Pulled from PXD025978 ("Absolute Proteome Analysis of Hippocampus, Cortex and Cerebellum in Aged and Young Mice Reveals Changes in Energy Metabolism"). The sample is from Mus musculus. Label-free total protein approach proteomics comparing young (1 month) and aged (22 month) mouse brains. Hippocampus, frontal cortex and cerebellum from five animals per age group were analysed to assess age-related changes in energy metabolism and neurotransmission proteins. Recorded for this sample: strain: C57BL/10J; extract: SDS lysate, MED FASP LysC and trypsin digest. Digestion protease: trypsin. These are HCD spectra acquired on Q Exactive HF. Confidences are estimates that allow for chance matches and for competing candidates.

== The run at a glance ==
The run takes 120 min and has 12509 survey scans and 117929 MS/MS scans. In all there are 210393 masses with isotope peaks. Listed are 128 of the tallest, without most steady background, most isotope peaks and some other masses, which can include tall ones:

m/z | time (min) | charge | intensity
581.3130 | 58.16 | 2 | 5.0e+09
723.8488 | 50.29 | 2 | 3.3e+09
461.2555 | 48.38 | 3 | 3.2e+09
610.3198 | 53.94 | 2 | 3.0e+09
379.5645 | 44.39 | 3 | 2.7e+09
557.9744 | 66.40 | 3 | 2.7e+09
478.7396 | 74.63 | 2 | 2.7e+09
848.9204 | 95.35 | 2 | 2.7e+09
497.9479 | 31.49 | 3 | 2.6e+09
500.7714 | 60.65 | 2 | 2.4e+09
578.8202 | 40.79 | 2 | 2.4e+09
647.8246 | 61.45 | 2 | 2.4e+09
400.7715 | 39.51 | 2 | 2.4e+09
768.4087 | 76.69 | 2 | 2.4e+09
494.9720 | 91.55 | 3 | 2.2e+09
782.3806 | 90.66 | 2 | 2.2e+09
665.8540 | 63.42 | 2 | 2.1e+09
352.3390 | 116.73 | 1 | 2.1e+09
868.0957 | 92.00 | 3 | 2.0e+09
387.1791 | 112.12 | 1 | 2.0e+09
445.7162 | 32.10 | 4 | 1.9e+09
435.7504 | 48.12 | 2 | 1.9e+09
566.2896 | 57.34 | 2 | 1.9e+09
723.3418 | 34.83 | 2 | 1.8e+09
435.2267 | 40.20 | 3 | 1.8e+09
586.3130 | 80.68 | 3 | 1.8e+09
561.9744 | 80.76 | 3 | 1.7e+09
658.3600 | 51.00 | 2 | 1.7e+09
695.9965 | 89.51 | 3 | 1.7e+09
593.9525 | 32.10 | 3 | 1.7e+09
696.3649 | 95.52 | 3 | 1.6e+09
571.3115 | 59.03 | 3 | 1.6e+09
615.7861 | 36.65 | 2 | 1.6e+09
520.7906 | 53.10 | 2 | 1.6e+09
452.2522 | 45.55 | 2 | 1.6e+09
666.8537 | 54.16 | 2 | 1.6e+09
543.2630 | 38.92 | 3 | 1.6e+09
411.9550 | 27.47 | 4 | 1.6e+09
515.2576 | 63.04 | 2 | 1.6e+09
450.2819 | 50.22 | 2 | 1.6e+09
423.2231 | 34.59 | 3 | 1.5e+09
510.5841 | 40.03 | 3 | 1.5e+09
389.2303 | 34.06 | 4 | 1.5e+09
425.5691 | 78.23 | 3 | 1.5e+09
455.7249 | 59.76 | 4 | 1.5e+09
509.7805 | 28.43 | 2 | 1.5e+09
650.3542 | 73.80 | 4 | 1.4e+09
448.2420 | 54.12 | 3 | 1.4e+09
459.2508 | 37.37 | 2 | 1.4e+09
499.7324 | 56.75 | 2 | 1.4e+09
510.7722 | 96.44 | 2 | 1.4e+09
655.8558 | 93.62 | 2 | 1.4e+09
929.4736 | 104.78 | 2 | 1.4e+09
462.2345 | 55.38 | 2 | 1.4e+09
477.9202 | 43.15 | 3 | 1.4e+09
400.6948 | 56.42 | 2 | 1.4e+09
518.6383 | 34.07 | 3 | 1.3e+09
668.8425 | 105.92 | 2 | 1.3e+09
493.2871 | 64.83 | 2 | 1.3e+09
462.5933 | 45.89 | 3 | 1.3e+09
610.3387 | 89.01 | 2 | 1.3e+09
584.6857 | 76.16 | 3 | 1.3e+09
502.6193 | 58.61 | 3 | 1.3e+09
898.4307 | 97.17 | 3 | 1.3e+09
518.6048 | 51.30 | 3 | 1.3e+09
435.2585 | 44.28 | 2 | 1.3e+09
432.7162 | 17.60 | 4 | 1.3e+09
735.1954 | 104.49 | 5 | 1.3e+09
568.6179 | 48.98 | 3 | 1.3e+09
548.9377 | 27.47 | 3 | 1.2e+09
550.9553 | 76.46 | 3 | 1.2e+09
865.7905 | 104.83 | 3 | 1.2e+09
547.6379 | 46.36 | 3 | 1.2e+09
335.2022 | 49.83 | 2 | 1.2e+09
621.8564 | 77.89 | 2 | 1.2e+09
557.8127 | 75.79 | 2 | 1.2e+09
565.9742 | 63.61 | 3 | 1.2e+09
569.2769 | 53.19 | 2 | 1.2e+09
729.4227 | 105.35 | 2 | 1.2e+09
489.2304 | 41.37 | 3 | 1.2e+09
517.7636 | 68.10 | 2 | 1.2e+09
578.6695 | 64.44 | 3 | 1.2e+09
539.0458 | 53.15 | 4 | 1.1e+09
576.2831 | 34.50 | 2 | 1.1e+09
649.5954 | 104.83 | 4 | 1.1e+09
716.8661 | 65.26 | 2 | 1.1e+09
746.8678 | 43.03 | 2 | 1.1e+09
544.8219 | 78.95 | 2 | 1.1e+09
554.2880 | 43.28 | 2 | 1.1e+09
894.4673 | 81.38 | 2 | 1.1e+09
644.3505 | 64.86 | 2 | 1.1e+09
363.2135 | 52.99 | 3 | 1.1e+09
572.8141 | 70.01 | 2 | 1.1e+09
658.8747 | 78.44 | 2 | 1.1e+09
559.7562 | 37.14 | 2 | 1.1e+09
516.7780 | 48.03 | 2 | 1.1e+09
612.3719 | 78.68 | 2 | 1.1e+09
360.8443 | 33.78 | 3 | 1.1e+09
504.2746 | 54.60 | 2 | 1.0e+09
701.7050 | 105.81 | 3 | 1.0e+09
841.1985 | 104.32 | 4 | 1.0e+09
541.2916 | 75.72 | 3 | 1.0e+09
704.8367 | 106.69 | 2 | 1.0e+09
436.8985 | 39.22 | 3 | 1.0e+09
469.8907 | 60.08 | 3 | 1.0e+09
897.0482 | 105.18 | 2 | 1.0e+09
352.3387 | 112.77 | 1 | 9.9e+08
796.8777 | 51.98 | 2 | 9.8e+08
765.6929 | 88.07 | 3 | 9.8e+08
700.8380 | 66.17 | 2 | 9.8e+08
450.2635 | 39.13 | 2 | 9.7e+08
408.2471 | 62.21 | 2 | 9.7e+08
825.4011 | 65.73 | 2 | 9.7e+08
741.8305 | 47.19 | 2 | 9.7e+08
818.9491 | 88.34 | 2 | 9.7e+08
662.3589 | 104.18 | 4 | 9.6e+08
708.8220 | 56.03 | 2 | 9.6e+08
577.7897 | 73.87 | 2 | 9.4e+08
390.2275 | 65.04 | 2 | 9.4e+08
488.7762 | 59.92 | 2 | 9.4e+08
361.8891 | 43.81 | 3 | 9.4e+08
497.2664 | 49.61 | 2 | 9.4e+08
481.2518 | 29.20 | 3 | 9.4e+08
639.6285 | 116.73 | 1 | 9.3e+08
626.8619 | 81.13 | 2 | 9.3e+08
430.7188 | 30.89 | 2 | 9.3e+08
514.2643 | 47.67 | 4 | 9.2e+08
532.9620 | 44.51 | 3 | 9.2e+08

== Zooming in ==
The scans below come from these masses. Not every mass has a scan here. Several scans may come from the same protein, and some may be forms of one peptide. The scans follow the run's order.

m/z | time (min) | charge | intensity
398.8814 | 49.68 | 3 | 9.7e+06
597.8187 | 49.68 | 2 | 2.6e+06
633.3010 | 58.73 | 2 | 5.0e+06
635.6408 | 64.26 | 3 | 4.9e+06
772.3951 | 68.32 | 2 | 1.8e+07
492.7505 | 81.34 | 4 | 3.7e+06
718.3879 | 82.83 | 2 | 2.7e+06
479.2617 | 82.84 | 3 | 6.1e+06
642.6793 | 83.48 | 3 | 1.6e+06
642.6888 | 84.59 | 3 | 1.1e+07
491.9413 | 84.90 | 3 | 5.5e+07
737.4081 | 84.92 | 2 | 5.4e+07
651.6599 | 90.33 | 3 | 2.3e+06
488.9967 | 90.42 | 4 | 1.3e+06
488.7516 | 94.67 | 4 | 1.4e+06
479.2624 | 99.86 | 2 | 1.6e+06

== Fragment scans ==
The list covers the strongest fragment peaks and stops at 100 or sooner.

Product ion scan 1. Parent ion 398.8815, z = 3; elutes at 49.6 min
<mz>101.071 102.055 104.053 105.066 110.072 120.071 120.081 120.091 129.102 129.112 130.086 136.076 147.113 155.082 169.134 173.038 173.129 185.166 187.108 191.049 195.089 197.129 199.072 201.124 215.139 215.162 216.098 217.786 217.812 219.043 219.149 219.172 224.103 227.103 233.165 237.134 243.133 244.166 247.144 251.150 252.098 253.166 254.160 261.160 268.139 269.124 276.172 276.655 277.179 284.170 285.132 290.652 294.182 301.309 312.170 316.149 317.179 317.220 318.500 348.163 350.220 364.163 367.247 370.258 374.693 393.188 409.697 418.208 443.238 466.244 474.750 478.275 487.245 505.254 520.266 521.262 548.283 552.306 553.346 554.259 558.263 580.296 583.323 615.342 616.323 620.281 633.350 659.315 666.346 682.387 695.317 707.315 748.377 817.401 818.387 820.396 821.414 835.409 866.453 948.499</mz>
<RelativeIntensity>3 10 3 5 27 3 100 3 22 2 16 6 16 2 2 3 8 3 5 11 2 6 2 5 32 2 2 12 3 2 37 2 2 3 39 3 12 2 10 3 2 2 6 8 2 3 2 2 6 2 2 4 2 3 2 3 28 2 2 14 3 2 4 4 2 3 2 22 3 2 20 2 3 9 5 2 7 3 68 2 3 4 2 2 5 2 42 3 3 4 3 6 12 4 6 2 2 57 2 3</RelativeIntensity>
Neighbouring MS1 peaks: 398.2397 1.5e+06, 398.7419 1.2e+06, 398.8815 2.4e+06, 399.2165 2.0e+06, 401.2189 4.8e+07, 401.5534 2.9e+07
Fragment ions: y1 +K at 147.113 | y3 +NC at 364.163 | y4 +R at 520.266 | y5 +I at 633.350 | y5(2+) at 317.179 | y6 +D at 748.377 | y6(2+) at 374.693 | y7 +S at 835.409 | y7(2+) at 418.208 | y8 +I at 948.499 | y8(2+) at 474.750 | y9(2+) +F at 548.283 | b2 +VF at 247.144 | y1-18 at 129.102 | y1-17 at 130.086 | y5-17 at 616.323 | y7-18 at 817.401 | y7-17 at 818.387 | y7-17(2+) at 409.697 | a2 at 219.149 | int(IS-28) at 173.129 | int(IS) at 201.124 | int(FI-28) at 233.165 | int(FI) at 261.160 | int(ISD) at 316.149 | int(IRNC) at 487.245 | imm F at 120.081 | imm R at 129.112
Call: VFISDIRNCK, 99%
From: AP-2 complex subunit alpha-1 (Ap2a1, P17426) (or a close relative)

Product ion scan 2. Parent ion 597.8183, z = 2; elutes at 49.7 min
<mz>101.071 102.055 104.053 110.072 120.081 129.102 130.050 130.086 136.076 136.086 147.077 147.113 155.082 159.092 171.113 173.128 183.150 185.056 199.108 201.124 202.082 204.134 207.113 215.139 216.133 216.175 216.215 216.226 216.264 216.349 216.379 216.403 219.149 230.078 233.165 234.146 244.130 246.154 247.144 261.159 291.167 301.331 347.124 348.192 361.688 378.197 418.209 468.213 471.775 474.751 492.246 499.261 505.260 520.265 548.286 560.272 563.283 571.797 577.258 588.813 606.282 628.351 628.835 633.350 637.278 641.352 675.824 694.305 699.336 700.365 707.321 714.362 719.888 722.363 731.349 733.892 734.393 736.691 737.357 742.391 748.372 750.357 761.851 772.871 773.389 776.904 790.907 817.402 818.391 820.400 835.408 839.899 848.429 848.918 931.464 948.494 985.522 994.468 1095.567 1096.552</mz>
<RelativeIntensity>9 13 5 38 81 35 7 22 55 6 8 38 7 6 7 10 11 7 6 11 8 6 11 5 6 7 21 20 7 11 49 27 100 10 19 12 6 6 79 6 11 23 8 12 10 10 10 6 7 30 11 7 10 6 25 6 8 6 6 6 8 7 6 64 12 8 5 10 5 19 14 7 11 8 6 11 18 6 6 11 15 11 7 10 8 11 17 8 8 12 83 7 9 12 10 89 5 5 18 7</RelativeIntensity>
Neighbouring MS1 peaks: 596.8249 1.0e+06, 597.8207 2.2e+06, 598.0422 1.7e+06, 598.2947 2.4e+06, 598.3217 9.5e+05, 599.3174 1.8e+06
Same neutral mass as scan 1, at another charge and at about the same time. Shared peaks include that scan's y4, y5, y6, y7, y7(2+), y8, y8(2+) and y9(2+).
Fragment ions: y1 +K at 147.113 | y4 +RNC at 520.265 | y5 +I at 633.350 | y6 +D at 748.372 | y7 +S at 835.408 | y7(2+) at 418.209 | y8 +I at 948.494 | y8(2+) at 474.751 | y9 +F at 1095.567 | y9(2+) at 548.286 | b2 +VF at 247.144 | y1-18 at 129.102 | y1-17 at 130.086 | y6-17 at 731.349 | y7-18 at 817.402 | y8-17 at 931.464 | a2 at 219.149 | prec-18(2+) at 588.813 | int(IS-28) at 173.128 | int(IS) at 201.124 | int(FI-28) at 233.165 | int(FI) at 261.159 | int(FIS) at 348.192 | int(DIRN) at 499.261 | imm F at 120.081
Call: VFISDIRNCK, 99%
From: AP-2 complex subunit alpha-1 (Ap2a1, P17426) (or a close relative)

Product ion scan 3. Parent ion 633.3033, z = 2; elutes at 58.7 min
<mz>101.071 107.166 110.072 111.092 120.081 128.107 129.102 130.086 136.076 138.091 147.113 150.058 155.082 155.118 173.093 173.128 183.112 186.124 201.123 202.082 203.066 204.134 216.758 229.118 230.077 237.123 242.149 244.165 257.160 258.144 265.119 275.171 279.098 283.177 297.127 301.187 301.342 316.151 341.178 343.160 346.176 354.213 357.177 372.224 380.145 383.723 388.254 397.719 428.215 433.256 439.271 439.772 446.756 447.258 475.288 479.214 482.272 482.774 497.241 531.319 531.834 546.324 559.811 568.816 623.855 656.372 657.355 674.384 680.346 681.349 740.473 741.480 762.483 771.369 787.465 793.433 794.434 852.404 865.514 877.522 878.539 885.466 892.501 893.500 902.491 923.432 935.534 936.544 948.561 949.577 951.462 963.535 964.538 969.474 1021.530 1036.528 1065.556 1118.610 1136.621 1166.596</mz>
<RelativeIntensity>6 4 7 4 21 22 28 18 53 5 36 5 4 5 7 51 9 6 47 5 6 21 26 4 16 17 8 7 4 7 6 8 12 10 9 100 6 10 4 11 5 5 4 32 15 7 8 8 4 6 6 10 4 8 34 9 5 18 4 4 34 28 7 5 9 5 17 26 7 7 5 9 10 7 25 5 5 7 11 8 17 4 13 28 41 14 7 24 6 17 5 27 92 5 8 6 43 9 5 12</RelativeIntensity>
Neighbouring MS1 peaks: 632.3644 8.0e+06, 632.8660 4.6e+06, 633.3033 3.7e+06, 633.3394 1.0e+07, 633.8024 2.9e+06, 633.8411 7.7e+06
Fragment ions: y1 +M at 150.058 | y2 +F at 297.127 | y7 at 852.404 | y8 +A at 923.432 | y9 +L at 1036.528 | b2 +ND at 230.077 | b3 +L at 343.160 | b7 at 771.369 | b9 +PT at 969.474 | b9-18 at 951.462 | a2 at 202.082 | imm F at 120.081
Call: NDLASRNPTFM, 65%
From: AP-2 complex subunit alpha-1 (Ap2a1, P17426) (or a close relative), if the peptide is right

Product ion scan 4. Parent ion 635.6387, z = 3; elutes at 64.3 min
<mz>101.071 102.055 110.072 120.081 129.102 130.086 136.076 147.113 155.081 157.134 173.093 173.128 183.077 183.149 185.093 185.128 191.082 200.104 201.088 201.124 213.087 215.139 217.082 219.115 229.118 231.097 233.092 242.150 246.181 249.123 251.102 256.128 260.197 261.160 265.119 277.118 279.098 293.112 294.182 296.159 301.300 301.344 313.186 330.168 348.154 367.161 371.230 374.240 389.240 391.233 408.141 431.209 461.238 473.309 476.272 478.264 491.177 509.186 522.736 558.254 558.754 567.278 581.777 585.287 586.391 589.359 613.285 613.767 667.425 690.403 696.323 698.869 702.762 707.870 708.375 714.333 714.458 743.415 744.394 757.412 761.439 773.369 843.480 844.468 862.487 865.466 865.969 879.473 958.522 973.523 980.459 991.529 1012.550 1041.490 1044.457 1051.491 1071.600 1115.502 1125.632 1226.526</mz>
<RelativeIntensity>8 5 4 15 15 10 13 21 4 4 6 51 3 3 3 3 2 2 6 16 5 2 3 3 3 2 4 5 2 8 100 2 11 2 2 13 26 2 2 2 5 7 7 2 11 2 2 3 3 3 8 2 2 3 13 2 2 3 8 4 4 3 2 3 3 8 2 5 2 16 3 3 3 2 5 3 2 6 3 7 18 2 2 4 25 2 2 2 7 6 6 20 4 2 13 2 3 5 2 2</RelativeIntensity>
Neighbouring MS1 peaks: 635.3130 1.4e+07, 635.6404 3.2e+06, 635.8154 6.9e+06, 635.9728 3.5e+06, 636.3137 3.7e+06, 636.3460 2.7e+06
Fragment ions: y1 +K at 147.113 | y2 +V at 246.181 | y6 at 773.369 | y9 +PAC at 1044.457 | y9(2+) at 522.736 | y10 +A at 1115.502 | y10(2+) at 558.254 | y13(2+) +ALQ at 714.333 | b2 +TV at 201.124 | y1-18 at 129.102 | y1-17 at 130.086 | y9-64 at 980.459 | y11-17 at 1226.526 | y11-18(2+) at 613.285 | y11-17(2+) at 613.767 | a2 at 173.128 | int(ALQ) at 313.186 | int(FEA) at 348.154 | int(FEAL) at 461.238 | imm Q at 101.071 | imm E at 102.055 | imm H at 110.072 | imm F at 120.081 | y10(2+)+i at 558.754
Call: TVFEALQAPACHENM[+15.9949]VK picked at isotope +1, 65% / TVFEALQAPACH[+15.9949]ENMVK picked at isotope +1, 10%
The doubt is over which residue is modified.
From: AP-2 complex subunit alpha-1 (Ap2a1, P17426), if the peptide is right

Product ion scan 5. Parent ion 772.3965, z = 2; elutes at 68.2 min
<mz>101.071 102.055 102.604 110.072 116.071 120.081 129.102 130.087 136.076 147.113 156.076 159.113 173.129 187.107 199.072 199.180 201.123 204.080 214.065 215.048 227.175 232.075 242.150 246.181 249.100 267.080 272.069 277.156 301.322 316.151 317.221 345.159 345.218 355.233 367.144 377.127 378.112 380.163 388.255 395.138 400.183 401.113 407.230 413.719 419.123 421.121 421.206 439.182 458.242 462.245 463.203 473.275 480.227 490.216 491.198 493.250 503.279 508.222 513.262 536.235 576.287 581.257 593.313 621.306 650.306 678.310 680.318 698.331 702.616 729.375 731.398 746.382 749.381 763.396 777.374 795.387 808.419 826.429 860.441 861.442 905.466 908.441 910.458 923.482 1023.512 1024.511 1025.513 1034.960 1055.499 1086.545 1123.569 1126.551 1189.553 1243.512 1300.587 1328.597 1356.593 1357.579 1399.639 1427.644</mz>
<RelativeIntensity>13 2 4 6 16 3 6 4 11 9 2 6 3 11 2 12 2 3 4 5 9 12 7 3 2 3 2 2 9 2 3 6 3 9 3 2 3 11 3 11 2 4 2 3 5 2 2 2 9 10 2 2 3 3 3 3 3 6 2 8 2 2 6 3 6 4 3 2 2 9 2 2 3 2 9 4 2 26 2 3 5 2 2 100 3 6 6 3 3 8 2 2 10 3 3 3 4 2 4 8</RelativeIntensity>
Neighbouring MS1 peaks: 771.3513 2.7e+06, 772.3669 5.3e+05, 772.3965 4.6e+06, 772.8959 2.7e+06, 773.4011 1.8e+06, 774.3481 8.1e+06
Fragment ions: y1 +K at 147.113 | y2 +V at 246.181 | y3 +A at 317.221 | y4 +A at 388.255 | y5 +D at 503.279 | y7 +PE at 729.375 | y8 +P at 826.429 | y8(2+) at 413.719 | y9 +P at 923.482 | y9(2+) at 462.245 | y10 +Y at 1086.545 | y11 +C at 1189.553 | b2 +LL at 227.175 | b3 +Q at 355.233 | b4 +C at 458.242 | b5 +Y at 621.306 | y1-18 at 129.102 | y1-17 at 130.087 | y8-18 at 808.419 | y9-18 at 905.466 | y12-17 at 1300.587 | y12-18(2+) at 650.306 | a2 at 199.180 | a5 at 593.313 | int(QC-28) at 204.080 | int(QC) at 232.075 | int(LQ) at 242.150 | int(CY) at 267.080 | int(LQC) at 345.159 | int(QCY) at 395.138 | int(PPPE) at 421.206 | int(PPED) at 439.182 | int(LQCY) at 508.222 | int(PPPED) at 536.235 | int(PPEDAA) at 581.257 | imm Q at 101.071 | imm E at 102.055 | imm Y at 136.076
Call: LLQCYPPPEDAAVK, 99%
From: AP-2 complex subunit alpha-1 (Ap2a1, P17426)

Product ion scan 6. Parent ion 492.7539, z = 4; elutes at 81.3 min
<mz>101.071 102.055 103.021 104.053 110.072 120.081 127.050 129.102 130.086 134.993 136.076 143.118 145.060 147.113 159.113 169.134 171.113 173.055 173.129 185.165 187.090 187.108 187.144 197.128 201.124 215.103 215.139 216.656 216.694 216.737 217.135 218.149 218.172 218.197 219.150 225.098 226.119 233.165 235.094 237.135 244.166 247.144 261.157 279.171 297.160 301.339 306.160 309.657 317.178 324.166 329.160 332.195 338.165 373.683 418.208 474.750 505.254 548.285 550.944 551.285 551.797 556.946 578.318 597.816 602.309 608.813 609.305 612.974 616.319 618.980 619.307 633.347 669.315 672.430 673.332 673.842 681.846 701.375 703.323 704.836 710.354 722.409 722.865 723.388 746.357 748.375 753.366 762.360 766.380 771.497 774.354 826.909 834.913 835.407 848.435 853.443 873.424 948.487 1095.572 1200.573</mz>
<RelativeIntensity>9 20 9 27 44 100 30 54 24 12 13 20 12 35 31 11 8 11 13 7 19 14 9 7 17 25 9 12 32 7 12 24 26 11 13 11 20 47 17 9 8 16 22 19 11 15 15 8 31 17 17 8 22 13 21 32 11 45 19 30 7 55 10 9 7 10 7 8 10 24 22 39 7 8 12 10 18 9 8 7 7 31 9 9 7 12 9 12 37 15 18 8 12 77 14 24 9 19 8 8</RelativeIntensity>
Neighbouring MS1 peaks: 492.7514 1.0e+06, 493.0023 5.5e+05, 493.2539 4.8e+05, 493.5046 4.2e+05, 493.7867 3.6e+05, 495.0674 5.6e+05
Compared with scan 1, this peptide measures about 773.36 Da heavier. Shared peaks include scan 1's y5, y5(2+), y6, y7, y7(2+), y8, y8(2+) and y9(2+).
Fragment ions: y1 +K at 147.113 | y5 at 633.347 | y5(2+) at 317.178 | y6 +D at 748.375 | y7 +S at 835.407 | y7(2+) at 418.208 | y8 +I at 948.487 | y8(2+) at 474.750 | y9(2+) +F at 548.285 | y10(2+) +V at 597.816 | b2 +GD at 173.055 | b7 at 703.323 | b8 +A at 774.354 | b9 +V at 873.424 | y1-18 at 129.102 | y1-17 at 130.086 | y5-17 at 616.319 | b8-64 at 710.354 | a2 at 145.060 | a8 at 746.357 | imm M at 104.053 | imm F at 120.081
Call: GDGM[+15.9949]RGLAVFISDIRNCK, 90%
From: AP-2 complex subunit alpha-1 (Ap2a1, P17426) (or a close relative)

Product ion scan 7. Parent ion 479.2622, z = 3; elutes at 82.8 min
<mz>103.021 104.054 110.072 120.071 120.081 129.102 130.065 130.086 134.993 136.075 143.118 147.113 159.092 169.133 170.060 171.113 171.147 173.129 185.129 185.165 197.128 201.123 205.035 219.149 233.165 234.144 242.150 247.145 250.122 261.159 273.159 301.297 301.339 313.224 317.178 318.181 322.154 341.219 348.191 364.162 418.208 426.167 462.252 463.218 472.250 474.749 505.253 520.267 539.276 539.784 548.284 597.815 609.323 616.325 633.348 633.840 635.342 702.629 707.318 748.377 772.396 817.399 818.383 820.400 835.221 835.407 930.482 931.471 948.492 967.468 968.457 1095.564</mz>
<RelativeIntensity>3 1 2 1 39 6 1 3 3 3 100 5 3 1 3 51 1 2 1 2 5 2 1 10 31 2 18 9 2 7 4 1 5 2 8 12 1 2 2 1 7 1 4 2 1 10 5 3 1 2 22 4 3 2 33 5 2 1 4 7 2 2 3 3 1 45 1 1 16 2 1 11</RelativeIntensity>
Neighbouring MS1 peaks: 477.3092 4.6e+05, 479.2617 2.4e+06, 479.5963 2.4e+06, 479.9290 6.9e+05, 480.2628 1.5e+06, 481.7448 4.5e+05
Against scan 1, the neutral mass is about 241.14 Da heavier. Recurring here: that scan's y5, y5(2+), y6, y7, y7(2+), y8, y8(2+) and y9(2+).
Fragment ions: y1 +K at 147.113 | y2 +C at 250.122 | y3 +N at 364.162 | y4 +R at 520.267 | y5 +I at 633.348 | y5(2+) at 317.178 | y6 +D at 748.377 | y7 +S at 835.407 | y7(2+) at 418.208 | y8 +I at 948.492 | y8(2+) at 474.749 | y9 +F at 1095.564 | y9(2+) at 548.284 | y10(2+) +V at 597.815 | b2 +GL at 171.113 | b3 +A at 242.150 | b4 +V at 341.219 | y1-18 at 129.102 | y1-17 at 130.086 | y5-17 at 616.325 | y7-18 at 817.399 | y7-17 at 818.383 | y8-18 at 930.482 | y8-17 at 931.471 | y9-18(2+) at 539.276 | a2 at 143.118 | a4 at 313.224 | int(IS-28) at 173.129 | int(LA) at 185.129 | int(IS) at 201.123 | int(VF-28) at 219.149 | int(FI-28) at 233.165 | int(VF) at 247.145 | int(FI) at 261.159 | int(AVF) at 318.181 | int(FIS) at 348.191 | int(FISD) at 463.218 | int(SDIR) at 472.250 | imm F at 120.081
Call: GLAVFISDIRNCK, 99%
From: AP-2 complex subunit alpha-1 (Ap2a1, P17426) (or a close relative)

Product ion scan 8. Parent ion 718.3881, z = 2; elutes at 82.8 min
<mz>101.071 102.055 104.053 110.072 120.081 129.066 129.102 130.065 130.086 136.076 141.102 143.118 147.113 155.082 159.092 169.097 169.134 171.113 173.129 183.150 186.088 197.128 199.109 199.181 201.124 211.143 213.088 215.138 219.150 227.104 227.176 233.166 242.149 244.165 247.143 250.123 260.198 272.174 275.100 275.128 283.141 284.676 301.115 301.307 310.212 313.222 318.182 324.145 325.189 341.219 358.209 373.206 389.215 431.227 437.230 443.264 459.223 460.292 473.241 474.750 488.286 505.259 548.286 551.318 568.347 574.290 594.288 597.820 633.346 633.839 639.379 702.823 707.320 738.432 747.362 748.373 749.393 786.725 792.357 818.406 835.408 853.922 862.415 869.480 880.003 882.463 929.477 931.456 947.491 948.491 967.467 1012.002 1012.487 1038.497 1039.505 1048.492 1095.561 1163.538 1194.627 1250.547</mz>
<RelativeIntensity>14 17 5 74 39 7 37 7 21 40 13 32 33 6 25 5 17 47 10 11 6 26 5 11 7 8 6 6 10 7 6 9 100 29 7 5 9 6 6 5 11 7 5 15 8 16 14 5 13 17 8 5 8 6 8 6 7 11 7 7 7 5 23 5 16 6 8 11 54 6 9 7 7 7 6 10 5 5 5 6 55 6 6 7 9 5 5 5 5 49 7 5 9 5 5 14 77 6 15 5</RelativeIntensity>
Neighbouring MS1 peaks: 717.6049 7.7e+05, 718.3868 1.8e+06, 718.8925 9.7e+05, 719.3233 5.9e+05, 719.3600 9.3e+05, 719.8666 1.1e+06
Same neutral mass as scan 7, at another charge and at about the same time. The peaks in common include that scan's y5, y6, y7, y8, y8(2+), y9, y9(2+) and y10(2+).
Fragment ions: y1 +K at 147.113 | y2 +C at 250.123 | y5 +IRN at 633.346 | y6 +D at 748.373 | y7 +S at 835.408 | y8 +I at 948.491 | y8(2+) at 474.750 | y9 +F at 1095.561 | y9(2+) at 548.286 | y10 +V at 1194.627 | y10(2+) at 597.820 | b2 +GL at 171.113 | b3 +A at 242.149 | b4 +V at 341.219 | b5 +F at 488.286 | y1-18 at 129.102 | y1-17 at 130.086 | a2 at 143.118 | a4 at 313.222 | a5 at 460.292 | int(IS-28) at 173.129 | int(IS) at 201.124 | int(VF-28) at 219.150 | int(VF) at 247.143 | int(AVF) at 318.182 | imm F at 120.081
Call: GLAVFISDIRNCK, 99%
From: AP-2 complex subunit alpha-1 (Ap2a1, P17426) (or a close relative)

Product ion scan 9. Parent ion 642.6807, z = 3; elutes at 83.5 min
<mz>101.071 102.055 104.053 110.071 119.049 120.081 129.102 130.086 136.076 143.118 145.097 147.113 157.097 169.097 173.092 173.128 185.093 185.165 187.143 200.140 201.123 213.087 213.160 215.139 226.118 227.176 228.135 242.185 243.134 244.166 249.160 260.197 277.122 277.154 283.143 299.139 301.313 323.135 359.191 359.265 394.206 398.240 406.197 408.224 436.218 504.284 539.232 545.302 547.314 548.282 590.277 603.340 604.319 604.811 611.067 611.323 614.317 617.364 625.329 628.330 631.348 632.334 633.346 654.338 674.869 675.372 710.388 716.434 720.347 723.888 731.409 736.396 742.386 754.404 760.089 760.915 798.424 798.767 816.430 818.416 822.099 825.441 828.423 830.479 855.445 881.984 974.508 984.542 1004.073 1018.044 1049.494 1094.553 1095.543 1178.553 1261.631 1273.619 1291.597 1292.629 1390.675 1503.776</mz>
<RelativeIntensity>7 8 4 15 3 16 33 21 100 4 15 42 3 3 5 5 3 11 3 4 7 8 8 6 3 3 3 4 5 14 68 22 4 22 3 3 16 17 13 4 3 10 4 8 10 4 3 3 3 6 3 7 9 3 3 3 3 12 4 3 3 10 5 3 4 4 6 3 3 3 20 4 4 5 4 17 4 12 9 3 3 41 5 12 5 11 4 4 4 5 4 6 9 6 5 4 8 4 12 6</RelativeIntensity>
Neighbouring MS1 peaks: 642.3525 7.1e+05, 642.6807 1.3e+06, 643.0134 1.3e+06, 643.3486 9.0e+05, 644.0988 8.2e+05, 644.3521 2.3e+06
Fragment ions: y1 +K at 147.113 | y2 +L at 260.197 | y3 +V at 359.265 | y10(2+) at 617.364 | y13(2+) +TAD at 760.915 | y14(2+) +E at 825.441 | y15(2+) +L at 881.984 | b2 +YL at 277.154 | b3 +E at 406.197 | y1-18 at 129.102 | y1-17 at 130.086 | y2-18 at 242.185 | y14-18(2+) at 816.430 | a2 at 249.160 | int(TA-28) at 145.097 | int(TA) at 173.092 | int(IV-28) at 185.165 | int(IV) at 213.160 | int(LE-28) at 215.139 | int(LE) at 243.134 | imm E at 102.055 | imm Y at 136.076
Call: YLETADYAIREEIVLK, 99%
From: AP-2 complex subunit alpha-1 (Ap2a1, P17426)

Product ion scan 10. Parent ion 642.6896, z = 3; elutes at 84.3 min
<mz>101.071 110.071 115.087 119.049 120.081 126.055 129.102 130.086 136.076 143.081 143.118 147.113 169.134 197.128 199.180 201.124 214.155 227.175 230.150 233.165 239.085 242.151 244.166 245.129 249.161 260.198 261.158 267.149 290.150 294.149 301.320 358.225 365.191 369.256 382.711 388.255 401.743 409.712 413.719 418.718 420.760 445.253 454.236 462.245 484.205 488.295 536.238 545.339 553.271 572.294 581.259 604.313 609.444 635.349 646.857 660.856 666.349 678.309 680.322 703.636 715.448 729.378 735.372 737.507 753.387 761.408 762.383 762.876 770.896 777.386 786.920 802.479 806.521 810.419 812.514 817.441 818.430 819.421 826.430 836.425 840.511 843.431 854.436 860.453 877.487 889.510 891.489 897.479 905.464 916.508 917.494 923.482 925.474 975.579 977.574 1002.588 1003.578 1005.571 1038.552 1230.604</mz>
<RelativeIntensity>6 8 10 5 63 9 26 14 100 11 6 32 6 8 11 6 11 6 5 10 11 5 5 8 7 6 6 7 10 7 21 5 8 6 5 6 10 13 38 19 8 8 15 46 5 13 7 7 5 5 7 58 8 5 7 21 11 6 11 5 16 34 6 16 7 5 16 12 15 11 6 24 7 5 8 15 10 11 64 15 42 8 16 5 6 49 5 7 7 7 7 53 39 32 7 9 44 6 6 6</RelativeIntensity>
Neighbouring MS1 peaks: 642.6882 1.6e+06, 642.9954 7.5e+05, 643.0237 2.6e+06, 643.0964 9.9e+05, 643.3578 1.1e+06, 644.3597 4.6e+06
Compared with scan 5, this peptide measures about 382.27 Da heavier. Recurring here: scan 5's b2, y1, y4, y7, y8, y8(2+), y9 and y9(2+). Shifted by that mass: that scan's b3 to 737.507 (b6 here), b4 to 840.511 (b7 here), b5 to 1003.578 (b8 here).
Fragment ions: y1 +K at 147.113 | y4 +AAV at 388.255 | y7 +PED at 729.378 | y7(2+) at 365.191 | y8 +P at 826.430 | y8(2+) at 413.719 | y9 +P at 923.482 | y9(2+) at 462.245 | b2 +LL at 227.175 | b5 +RLL at 609.444 | b6 +Q at 737.507 | b6(2+) at 369.256 | b7 +C at 840.511 | b7(2+) at 420.760 | b8 +Y at 1003.578 | y1-18 at 129.102 | y1-17 at 130.086 | y9-18 at 905.464 | a2 at 199.180 | a7 at 812.514 | a8 at 975.579 | int(AAV) at 242.151 | int(PEDAA) at 484.205 | int(PPPED) at 536.238 | int(PPEDAA) at 581.259 | imm Q at 101.071 | imm Y at 136.076
Call: LLRLLQCYPPPEDAAVK, 99%
From: AP-2 complex subunit alpha-1 (Ap2a1, P17426)

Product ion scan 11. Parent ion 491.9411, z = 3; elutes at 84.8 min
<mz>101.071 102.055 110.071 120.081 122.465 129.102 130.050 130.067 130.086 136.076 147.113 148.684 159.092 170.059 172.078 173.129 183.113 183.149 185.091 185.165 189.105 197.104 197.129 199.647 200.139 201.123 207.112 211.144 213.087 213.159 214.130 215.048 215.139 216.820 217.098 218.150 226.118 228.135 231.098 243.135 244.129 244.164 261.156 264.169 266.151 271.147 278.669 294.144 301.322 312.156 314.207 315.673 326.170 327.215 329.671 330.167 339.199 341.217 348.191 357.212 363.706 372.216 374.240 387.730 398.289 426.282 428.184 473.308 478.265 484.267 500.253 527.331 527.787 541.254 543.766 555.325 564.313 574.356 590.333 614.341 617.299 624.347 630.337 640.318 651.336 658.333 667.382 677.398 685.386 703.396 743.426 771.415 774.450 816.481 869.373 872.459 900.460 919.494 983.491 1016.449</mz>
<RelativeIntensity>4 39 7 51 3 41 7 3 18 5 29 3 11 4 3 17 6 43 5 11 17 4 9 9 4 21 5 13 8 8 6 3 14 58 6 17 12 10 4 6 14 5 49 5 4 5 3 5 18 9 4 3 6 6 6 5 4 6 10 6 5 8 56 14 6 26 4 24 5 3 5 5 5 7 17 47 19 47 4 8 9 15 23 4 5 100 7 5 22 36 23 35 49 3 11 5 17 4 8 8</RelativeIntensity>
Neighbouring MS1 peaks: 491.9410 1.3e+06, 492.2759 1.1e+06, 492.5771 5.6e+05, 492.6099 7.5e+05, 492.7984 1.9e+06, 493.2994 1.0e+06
Fragment ions: y1 +K at 147.113 | y2 +N at 261.156 | y3 +L at 374.240 | y4 +V at 473.308 | y5 +T at 574.356 | y6 +E at 703.396 | y7 +L at 816.481 | y8 +C at 919.494 | b2 +GR at 214.130 | b3 +L at 327.215 | b4 +V at 426.282 | b5 +E at 555.325 | b6 +C at 658.333 | b6(2+) at 329.671 | b7 +L at 771.415 | b8 +E at 900.460 | y1-18 at 129.102 | y1-17 at 130.086 | y2-17 at 244.129 | y3-17 at 357.212 | y6-18 at 685.386 | b2-17 at 197.104 | b6-18 at 640.318 | b9-18 at 983.491 | a4 at 398.289 | a5 at 527.331 | a6 at 630.337 | a7 at 743.426 | int(TV-28) at 173.129 | int(TV-18) at 183.113 | int(LV-28) at 185.165 | int(CL-28) at 189.105 | int(LN-28) at 200.139 | int(TV) at 201.123 | int(ET-18) at 213.087 | int(LV) at 213.159 | int(LE-28) at 215.139 | int(CL) at 217.098 | int(LN) at 228.135 | int(ET) at 231.098 | int(LE) at 243.135 | int(ETV-18) at 312.156 | int(TVL) at 314.207 | int(ETV) at 330.167 | imm E at 102.055
Call: GRLVECLETVLNK, 99%
From: AP-2 complex subunit alpha-1 (Ap2a1, P17426)

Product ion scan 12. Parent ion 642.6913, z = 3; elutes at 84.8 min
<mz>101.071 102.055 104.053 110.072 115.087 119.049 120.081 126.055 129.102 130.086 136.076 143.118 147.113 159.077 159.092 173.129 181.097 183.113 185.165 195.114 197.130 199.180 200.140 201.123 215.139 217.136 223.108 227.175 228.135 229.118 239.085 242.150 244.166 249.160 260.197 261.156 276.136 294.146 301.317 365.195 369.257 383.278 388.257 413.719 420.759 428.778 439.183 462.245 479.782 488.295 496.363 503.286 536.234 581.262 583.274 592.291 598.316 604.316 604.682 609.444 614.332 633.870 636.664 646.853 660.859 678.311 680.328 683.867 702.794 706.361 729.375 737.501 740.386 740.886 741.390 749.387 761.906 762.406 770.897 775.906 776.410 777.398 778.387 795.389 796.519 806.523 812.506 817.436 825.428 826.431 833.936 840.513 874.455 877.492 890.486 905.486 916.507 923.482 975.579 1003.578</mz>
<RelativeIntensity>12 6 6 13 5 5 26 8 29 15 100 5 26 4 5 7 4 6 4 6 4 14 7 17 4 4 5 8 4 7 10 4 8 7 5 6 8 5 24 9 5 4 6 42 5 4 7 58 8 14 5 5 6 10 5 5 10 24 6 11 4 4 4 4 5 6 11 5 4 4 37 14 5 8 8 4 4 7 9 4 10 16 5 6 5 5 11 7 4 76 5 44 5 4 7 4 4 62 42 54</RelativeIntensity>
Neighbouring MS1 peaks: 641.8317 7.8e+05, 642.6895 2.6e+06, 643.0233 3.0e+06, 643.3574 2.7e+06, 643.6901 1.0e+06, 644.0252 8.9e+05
The same precursor as scan 10. Recurring here: that scan's y1, y4, y7, y7(2+), y8, y8(2+), y9 and y9(2+).
Fragment ions: y1 +K at 147.113 | y4 +AAV at 388.257 | y5 +D at 503.286 | y7 +PE at 729.375 | y7(2+) at 365.195 | y8 +P at 826.431 | y8(2+) at 413.719 | y9 +P at 923.482 | y9(2+) at 462.245 | b2 +LL at 227.175 | b3 +R at 383.278 | b4 +L at 496.363 | b5 +L at 609.444 | b6 +Q at 737.501 | b6(2+) at 369.257 | b7 +C at 840.513 | b7(2+) at 420.759 | b8 +Y at 1003.578 | b16(2+) at 890.486 | y1-18 at 129.102 | y1-17 at 130.086 | y9-18 at 905.486 | a2 at 199.180 | a8 at 975.579 | int(PP) at 195.114 | int(LQ) at 242.150 | int(PPED) at 439.183 | int(PPPED) at 536.234 | int(PEDAAV) at 583.274 | imm Q at 101.071 | imm E at 102.055 | imm Y at 136.076
Call: LLRLLQCYPPPEDAAVK, 99%
From: AP-2 complex subunit alpha-1 (Ap2a1, P17426)

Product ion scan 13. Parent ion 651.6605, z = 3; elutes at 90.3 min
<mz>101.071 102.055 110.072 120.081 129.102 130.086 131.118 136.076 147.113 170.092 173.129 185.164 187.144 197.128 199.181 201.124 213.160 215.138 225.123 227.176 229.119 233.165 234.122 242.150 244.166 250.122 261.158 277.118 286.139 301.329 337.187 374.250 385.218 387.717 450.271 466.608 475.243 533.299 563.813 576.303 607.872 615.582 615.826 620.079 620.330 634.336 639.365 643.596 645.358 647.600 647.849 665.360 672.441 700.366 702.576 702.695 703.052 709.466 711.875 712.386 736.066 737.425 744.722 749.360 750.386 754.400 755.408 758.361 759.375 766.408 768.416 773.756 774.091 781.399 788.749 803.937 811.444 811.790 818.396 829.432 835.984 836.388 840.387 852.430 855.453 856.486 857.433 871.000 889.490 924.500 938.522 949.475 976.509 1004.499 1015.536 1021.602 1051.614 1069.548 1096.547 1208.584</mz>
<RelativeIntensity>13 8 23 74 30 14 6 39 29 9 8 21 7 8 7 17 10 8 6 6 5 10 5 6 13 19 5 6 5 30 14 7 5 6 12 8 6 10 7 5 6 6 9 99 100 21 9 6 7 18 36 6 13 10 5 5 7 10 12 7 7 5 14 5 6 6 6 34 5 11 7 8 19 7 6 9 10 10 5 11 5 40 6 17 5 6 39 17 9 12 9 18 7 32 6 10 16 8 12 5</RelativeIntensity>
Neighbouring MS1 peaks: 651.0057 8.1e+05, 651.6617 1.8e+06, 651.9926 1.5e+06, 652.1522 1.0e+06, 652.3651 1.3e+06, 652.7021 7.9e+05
Fragment ions: y1 +K at 147.113 | y2 +C at 250.122 | y5 +IRN[+0.9840] at 634.336 | y6 +D at 749.360 | y7 +S at 836.388 | y8 +I at 949.475 | y8(2+) at 475.243 | y9 +F at 1096.547 | b8 at 758.361 | b9 +V at 857.433 | b10 +F at 1004.499 | b16(2+) at 852.430 | y1-18 at 129.102 | y1-17 at 130.086 | a9 at 829.432 | a10 at 976.509 | int(GLA) at 242.150 | int(DIR) at 385.218 | imm F at 120.081
Call: GDGMRGLAVFISDIRN[+0.9840]CK, 90%
From: AP-2 complex subunit alpha-1 (Ap2a1, P17426) (or a close relative)

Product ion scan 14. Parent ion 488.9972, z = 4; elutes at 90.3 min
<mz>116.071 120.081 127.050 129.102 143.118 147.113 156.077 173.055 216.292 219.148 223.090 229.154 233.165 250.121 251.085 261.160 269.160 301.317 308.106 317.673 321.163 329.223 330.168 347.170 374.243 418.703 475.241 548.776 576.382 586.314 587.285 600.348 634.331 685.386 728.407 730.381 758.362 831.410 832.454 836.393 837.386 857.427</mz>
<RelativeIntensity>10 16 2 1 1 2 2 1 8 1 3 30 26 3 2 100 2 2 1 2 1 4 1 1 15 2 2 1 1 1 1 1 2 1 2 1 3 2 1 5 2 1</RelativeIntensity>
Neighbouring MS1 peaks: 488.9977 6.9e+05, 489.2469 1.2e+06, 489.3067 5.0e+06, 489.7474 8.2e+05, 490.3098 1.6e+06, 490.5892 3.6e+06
Same neutral mass as scan 13, in a different charge state and at about the same time. Shared peaks include scan 13's b8, b9, y1, y2, y5, y7 and y8(2+).
Fragment ions: y1 +K at 147.113 | y2 +C at 250.121 | y5 +IRN[+0.9840] at 634.331 | y5(2+) at 317.673 | y7 +SD at 836.393 | y7(2+) at 418.703 | y8(2+) +I at 475.241 | y9(2+) +F at 548.776 | b2 +GD at 173.055 | b8 at 758.362 | b9 +V at 857.427 | y1-18 at 129.102 | imm F at 120.081
Call: GDGMRGLAVFISDIRN[+0.9840]CK, 85%
From: AP-2 complex subunit alpha-1 (Ap2a1, P17426) (or a close relative)

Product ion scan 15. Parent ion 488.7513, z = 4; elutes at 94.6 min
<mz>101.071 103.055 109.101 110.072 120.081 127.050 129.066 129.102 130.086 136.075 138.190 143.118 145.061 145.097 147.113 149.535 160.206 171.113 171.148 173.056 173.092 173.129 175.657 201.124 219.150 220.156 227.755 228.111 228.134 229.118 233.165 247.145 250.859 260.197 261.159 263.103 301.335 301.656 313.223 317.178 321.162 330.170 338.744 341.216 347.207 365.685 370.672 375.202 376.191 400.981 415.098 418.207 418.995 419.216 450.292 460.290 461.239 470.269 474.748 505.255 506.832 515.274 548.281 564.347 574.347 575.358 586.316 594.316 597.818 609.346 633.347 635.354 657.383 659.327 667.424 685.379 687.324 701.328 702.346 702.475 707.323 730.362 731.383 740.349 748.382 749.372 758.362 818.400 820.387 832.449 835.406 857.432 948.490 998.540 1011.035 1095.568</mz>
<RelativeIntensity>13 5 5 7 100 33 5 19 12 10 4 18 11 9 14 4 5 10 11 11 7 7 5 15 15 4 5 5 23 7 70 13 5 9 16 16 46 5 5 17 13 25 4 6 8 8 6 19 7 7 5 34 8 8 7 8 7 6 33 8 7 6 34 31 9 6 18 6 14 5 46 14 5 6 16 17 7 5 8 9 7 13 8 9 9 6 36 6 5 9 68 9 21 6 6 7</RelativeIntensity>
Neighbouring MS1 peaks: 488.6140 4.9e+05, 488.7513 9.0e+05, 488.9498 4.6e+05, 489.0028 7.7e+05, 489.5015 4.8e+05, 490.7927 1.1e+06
Compared with scan 13, this peptide measures about 0.98 Da lighter. Shared peaks include scan 13's b8, b9 and y1. Moved by the same mass, divided by the ion's charge: scan 13's y5 to 633.347, y6 to 748.382, y7 to 835.406, y8 to 948.490, y8(2+) to 474.748.
Fragment ions: y1 +K at 147.113 | y5 at 633.347 | y5(2+) at 317.178 | y6 +D at 748.382 | y7 +S at 835.406 | y7(2+) at 418.207 | y8 +I at 948.490 | y8(2+) at 474.748 | y9 +F at 1095.568 | y9(2+) at 548.281 | y10(2+) +V at 597.818 | b2 +GD at 173.056 | b7 at 687.324 | b8 +A at 758.362 | b9 +V at 857.432 | y1-18 at 129.102 | y1-17 at 130.086 | y6-18 at 730.362 | y6-18(2+) at 365.685 | b8-18 at 740.349 | b8-18(2+) at 370.672 | a2 at 145.061 | a7 at 659.327 | int(GLAV) at 341.216 | imm F at 120.081
Call: GDGMRGLAVFISDIRNCK, 99%
From: AP-2 complex subunit alpha-1 (Ap2a1, P17426) (or a close relative)

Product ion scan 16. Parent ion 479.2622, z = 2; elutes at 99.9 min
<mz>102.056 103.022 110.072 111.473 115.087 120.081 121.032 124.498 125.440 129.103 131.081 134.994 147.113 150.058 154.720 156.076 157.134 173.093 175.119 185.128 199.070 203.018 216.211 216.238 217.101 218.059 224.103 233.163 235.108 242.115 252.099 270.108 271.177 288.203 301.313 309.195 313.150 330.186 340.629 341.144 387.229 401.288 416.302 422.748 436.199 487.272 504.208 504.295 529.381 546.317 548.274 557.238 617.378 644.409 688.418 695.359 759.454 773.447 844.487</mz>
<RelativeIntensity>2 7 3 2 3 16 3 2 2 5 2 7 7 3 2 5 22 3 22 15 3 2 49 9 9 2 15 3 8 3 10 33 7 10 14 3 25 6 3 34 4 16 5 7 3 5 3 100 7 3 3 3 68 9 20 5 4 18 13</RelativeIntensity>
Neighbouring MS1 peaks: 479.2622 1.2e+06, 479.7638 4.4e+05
Fragment ions: y1 +R at 175.119 | y2 +L at 288.203 | y3 +L at 401.288 | y4 +C at 504.295 | y5 +L at 617.378 | y5(2+) at 309.195 | y6 +A at 688.418 | y7 +A at 759.454 | b2 +[-17.0265]-QS at 199.070 | b3 +A at 270.108 | b4 +A at 341.144 | b6 +LC at 557.238 | y2-17 at 271.177 | y4-17 at 487.272 | b3-18 at 252.099 | a3 at 242.115 | a4 at 313.150 | int(AL-28) at 157.134 | int(AL) at 185.128 | int(LC) at 217.101 | int(LCL) at 330.186
Call: [-17.0265]-QSAALCLLR, 99%
From: AP-2 complex subunit alpha-1 (Ap2a1, P17426) (or a close relative)

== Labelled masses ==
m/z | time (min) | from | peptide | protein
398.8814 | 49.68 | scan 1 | VFISDIRNCK | Ap2a1 (or a close relative)
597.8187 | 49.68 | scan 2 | VFISDIRNCK | Ap2a1 (or a close relative)
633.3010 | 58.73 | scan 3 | NDLASRNPTFM (uncertain) | Ap2a1 (or a close relative), if the peptide is right
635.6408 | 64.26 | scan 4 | TVFEALQAPACHENM[+15.9949]VK picked at isotope +1 (uncertain) | Ap2a1, if the peptide is right
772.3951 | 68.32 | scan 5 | LLQCYPPPEDAAVK | Ap2a1
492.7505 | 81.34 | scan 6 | GDGM[+15.9949]RGLAVFISDIRNCK | Ap2a1 (or a close relative)
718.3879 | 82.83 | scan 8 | GLAVFISDIRNCK | Ap2a1 (or a close relative)
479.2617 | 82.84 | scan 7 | GLAVFISDIRNCK | Ap2a1 (or a close relative)
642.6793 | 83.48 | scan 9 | YLETADYAIREEIVLK | Ap2a1
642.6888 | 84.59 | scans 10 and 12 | LLRLLQCYPPPEDAAVK | Ap2a1
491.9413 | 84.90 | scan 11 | GRLVECLETVLNK | Ap2a1
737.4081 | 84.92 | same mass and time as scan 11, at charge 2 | GRLVECLETVLNK | Ap2a1
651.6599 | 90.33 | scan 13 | GDGMRGLAVFISDIRN[+0.9840]CK | Ap2a1 (or a close relative)
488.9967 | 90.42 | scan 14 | GDGMRGLAVFISDIRN[+0.9840]CK | Ap2a1 (or a close relative)
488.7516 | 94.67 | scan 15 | GDGMRGLAVFISDIRNCK | Ap2a1 (or a close relative)
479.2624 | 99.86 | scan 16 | [-17.0265]-QSAALCLLR | Ap2a1 (or a close relative)

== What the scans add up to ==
- Scans 1, 2, 5, 6, 7, 8, 9, 10, 11, 12, 13, 14, 15 and 16: 8 peptides of AP-2 complex subunit alpha-1 (Ap2a1, P17426). These scans cover residues 7-24, 166-174, 261-290 and 412-427 of its 977 residues. 4 of the peptides could also come from a close relative. Scans 3 and 4 may belong here too.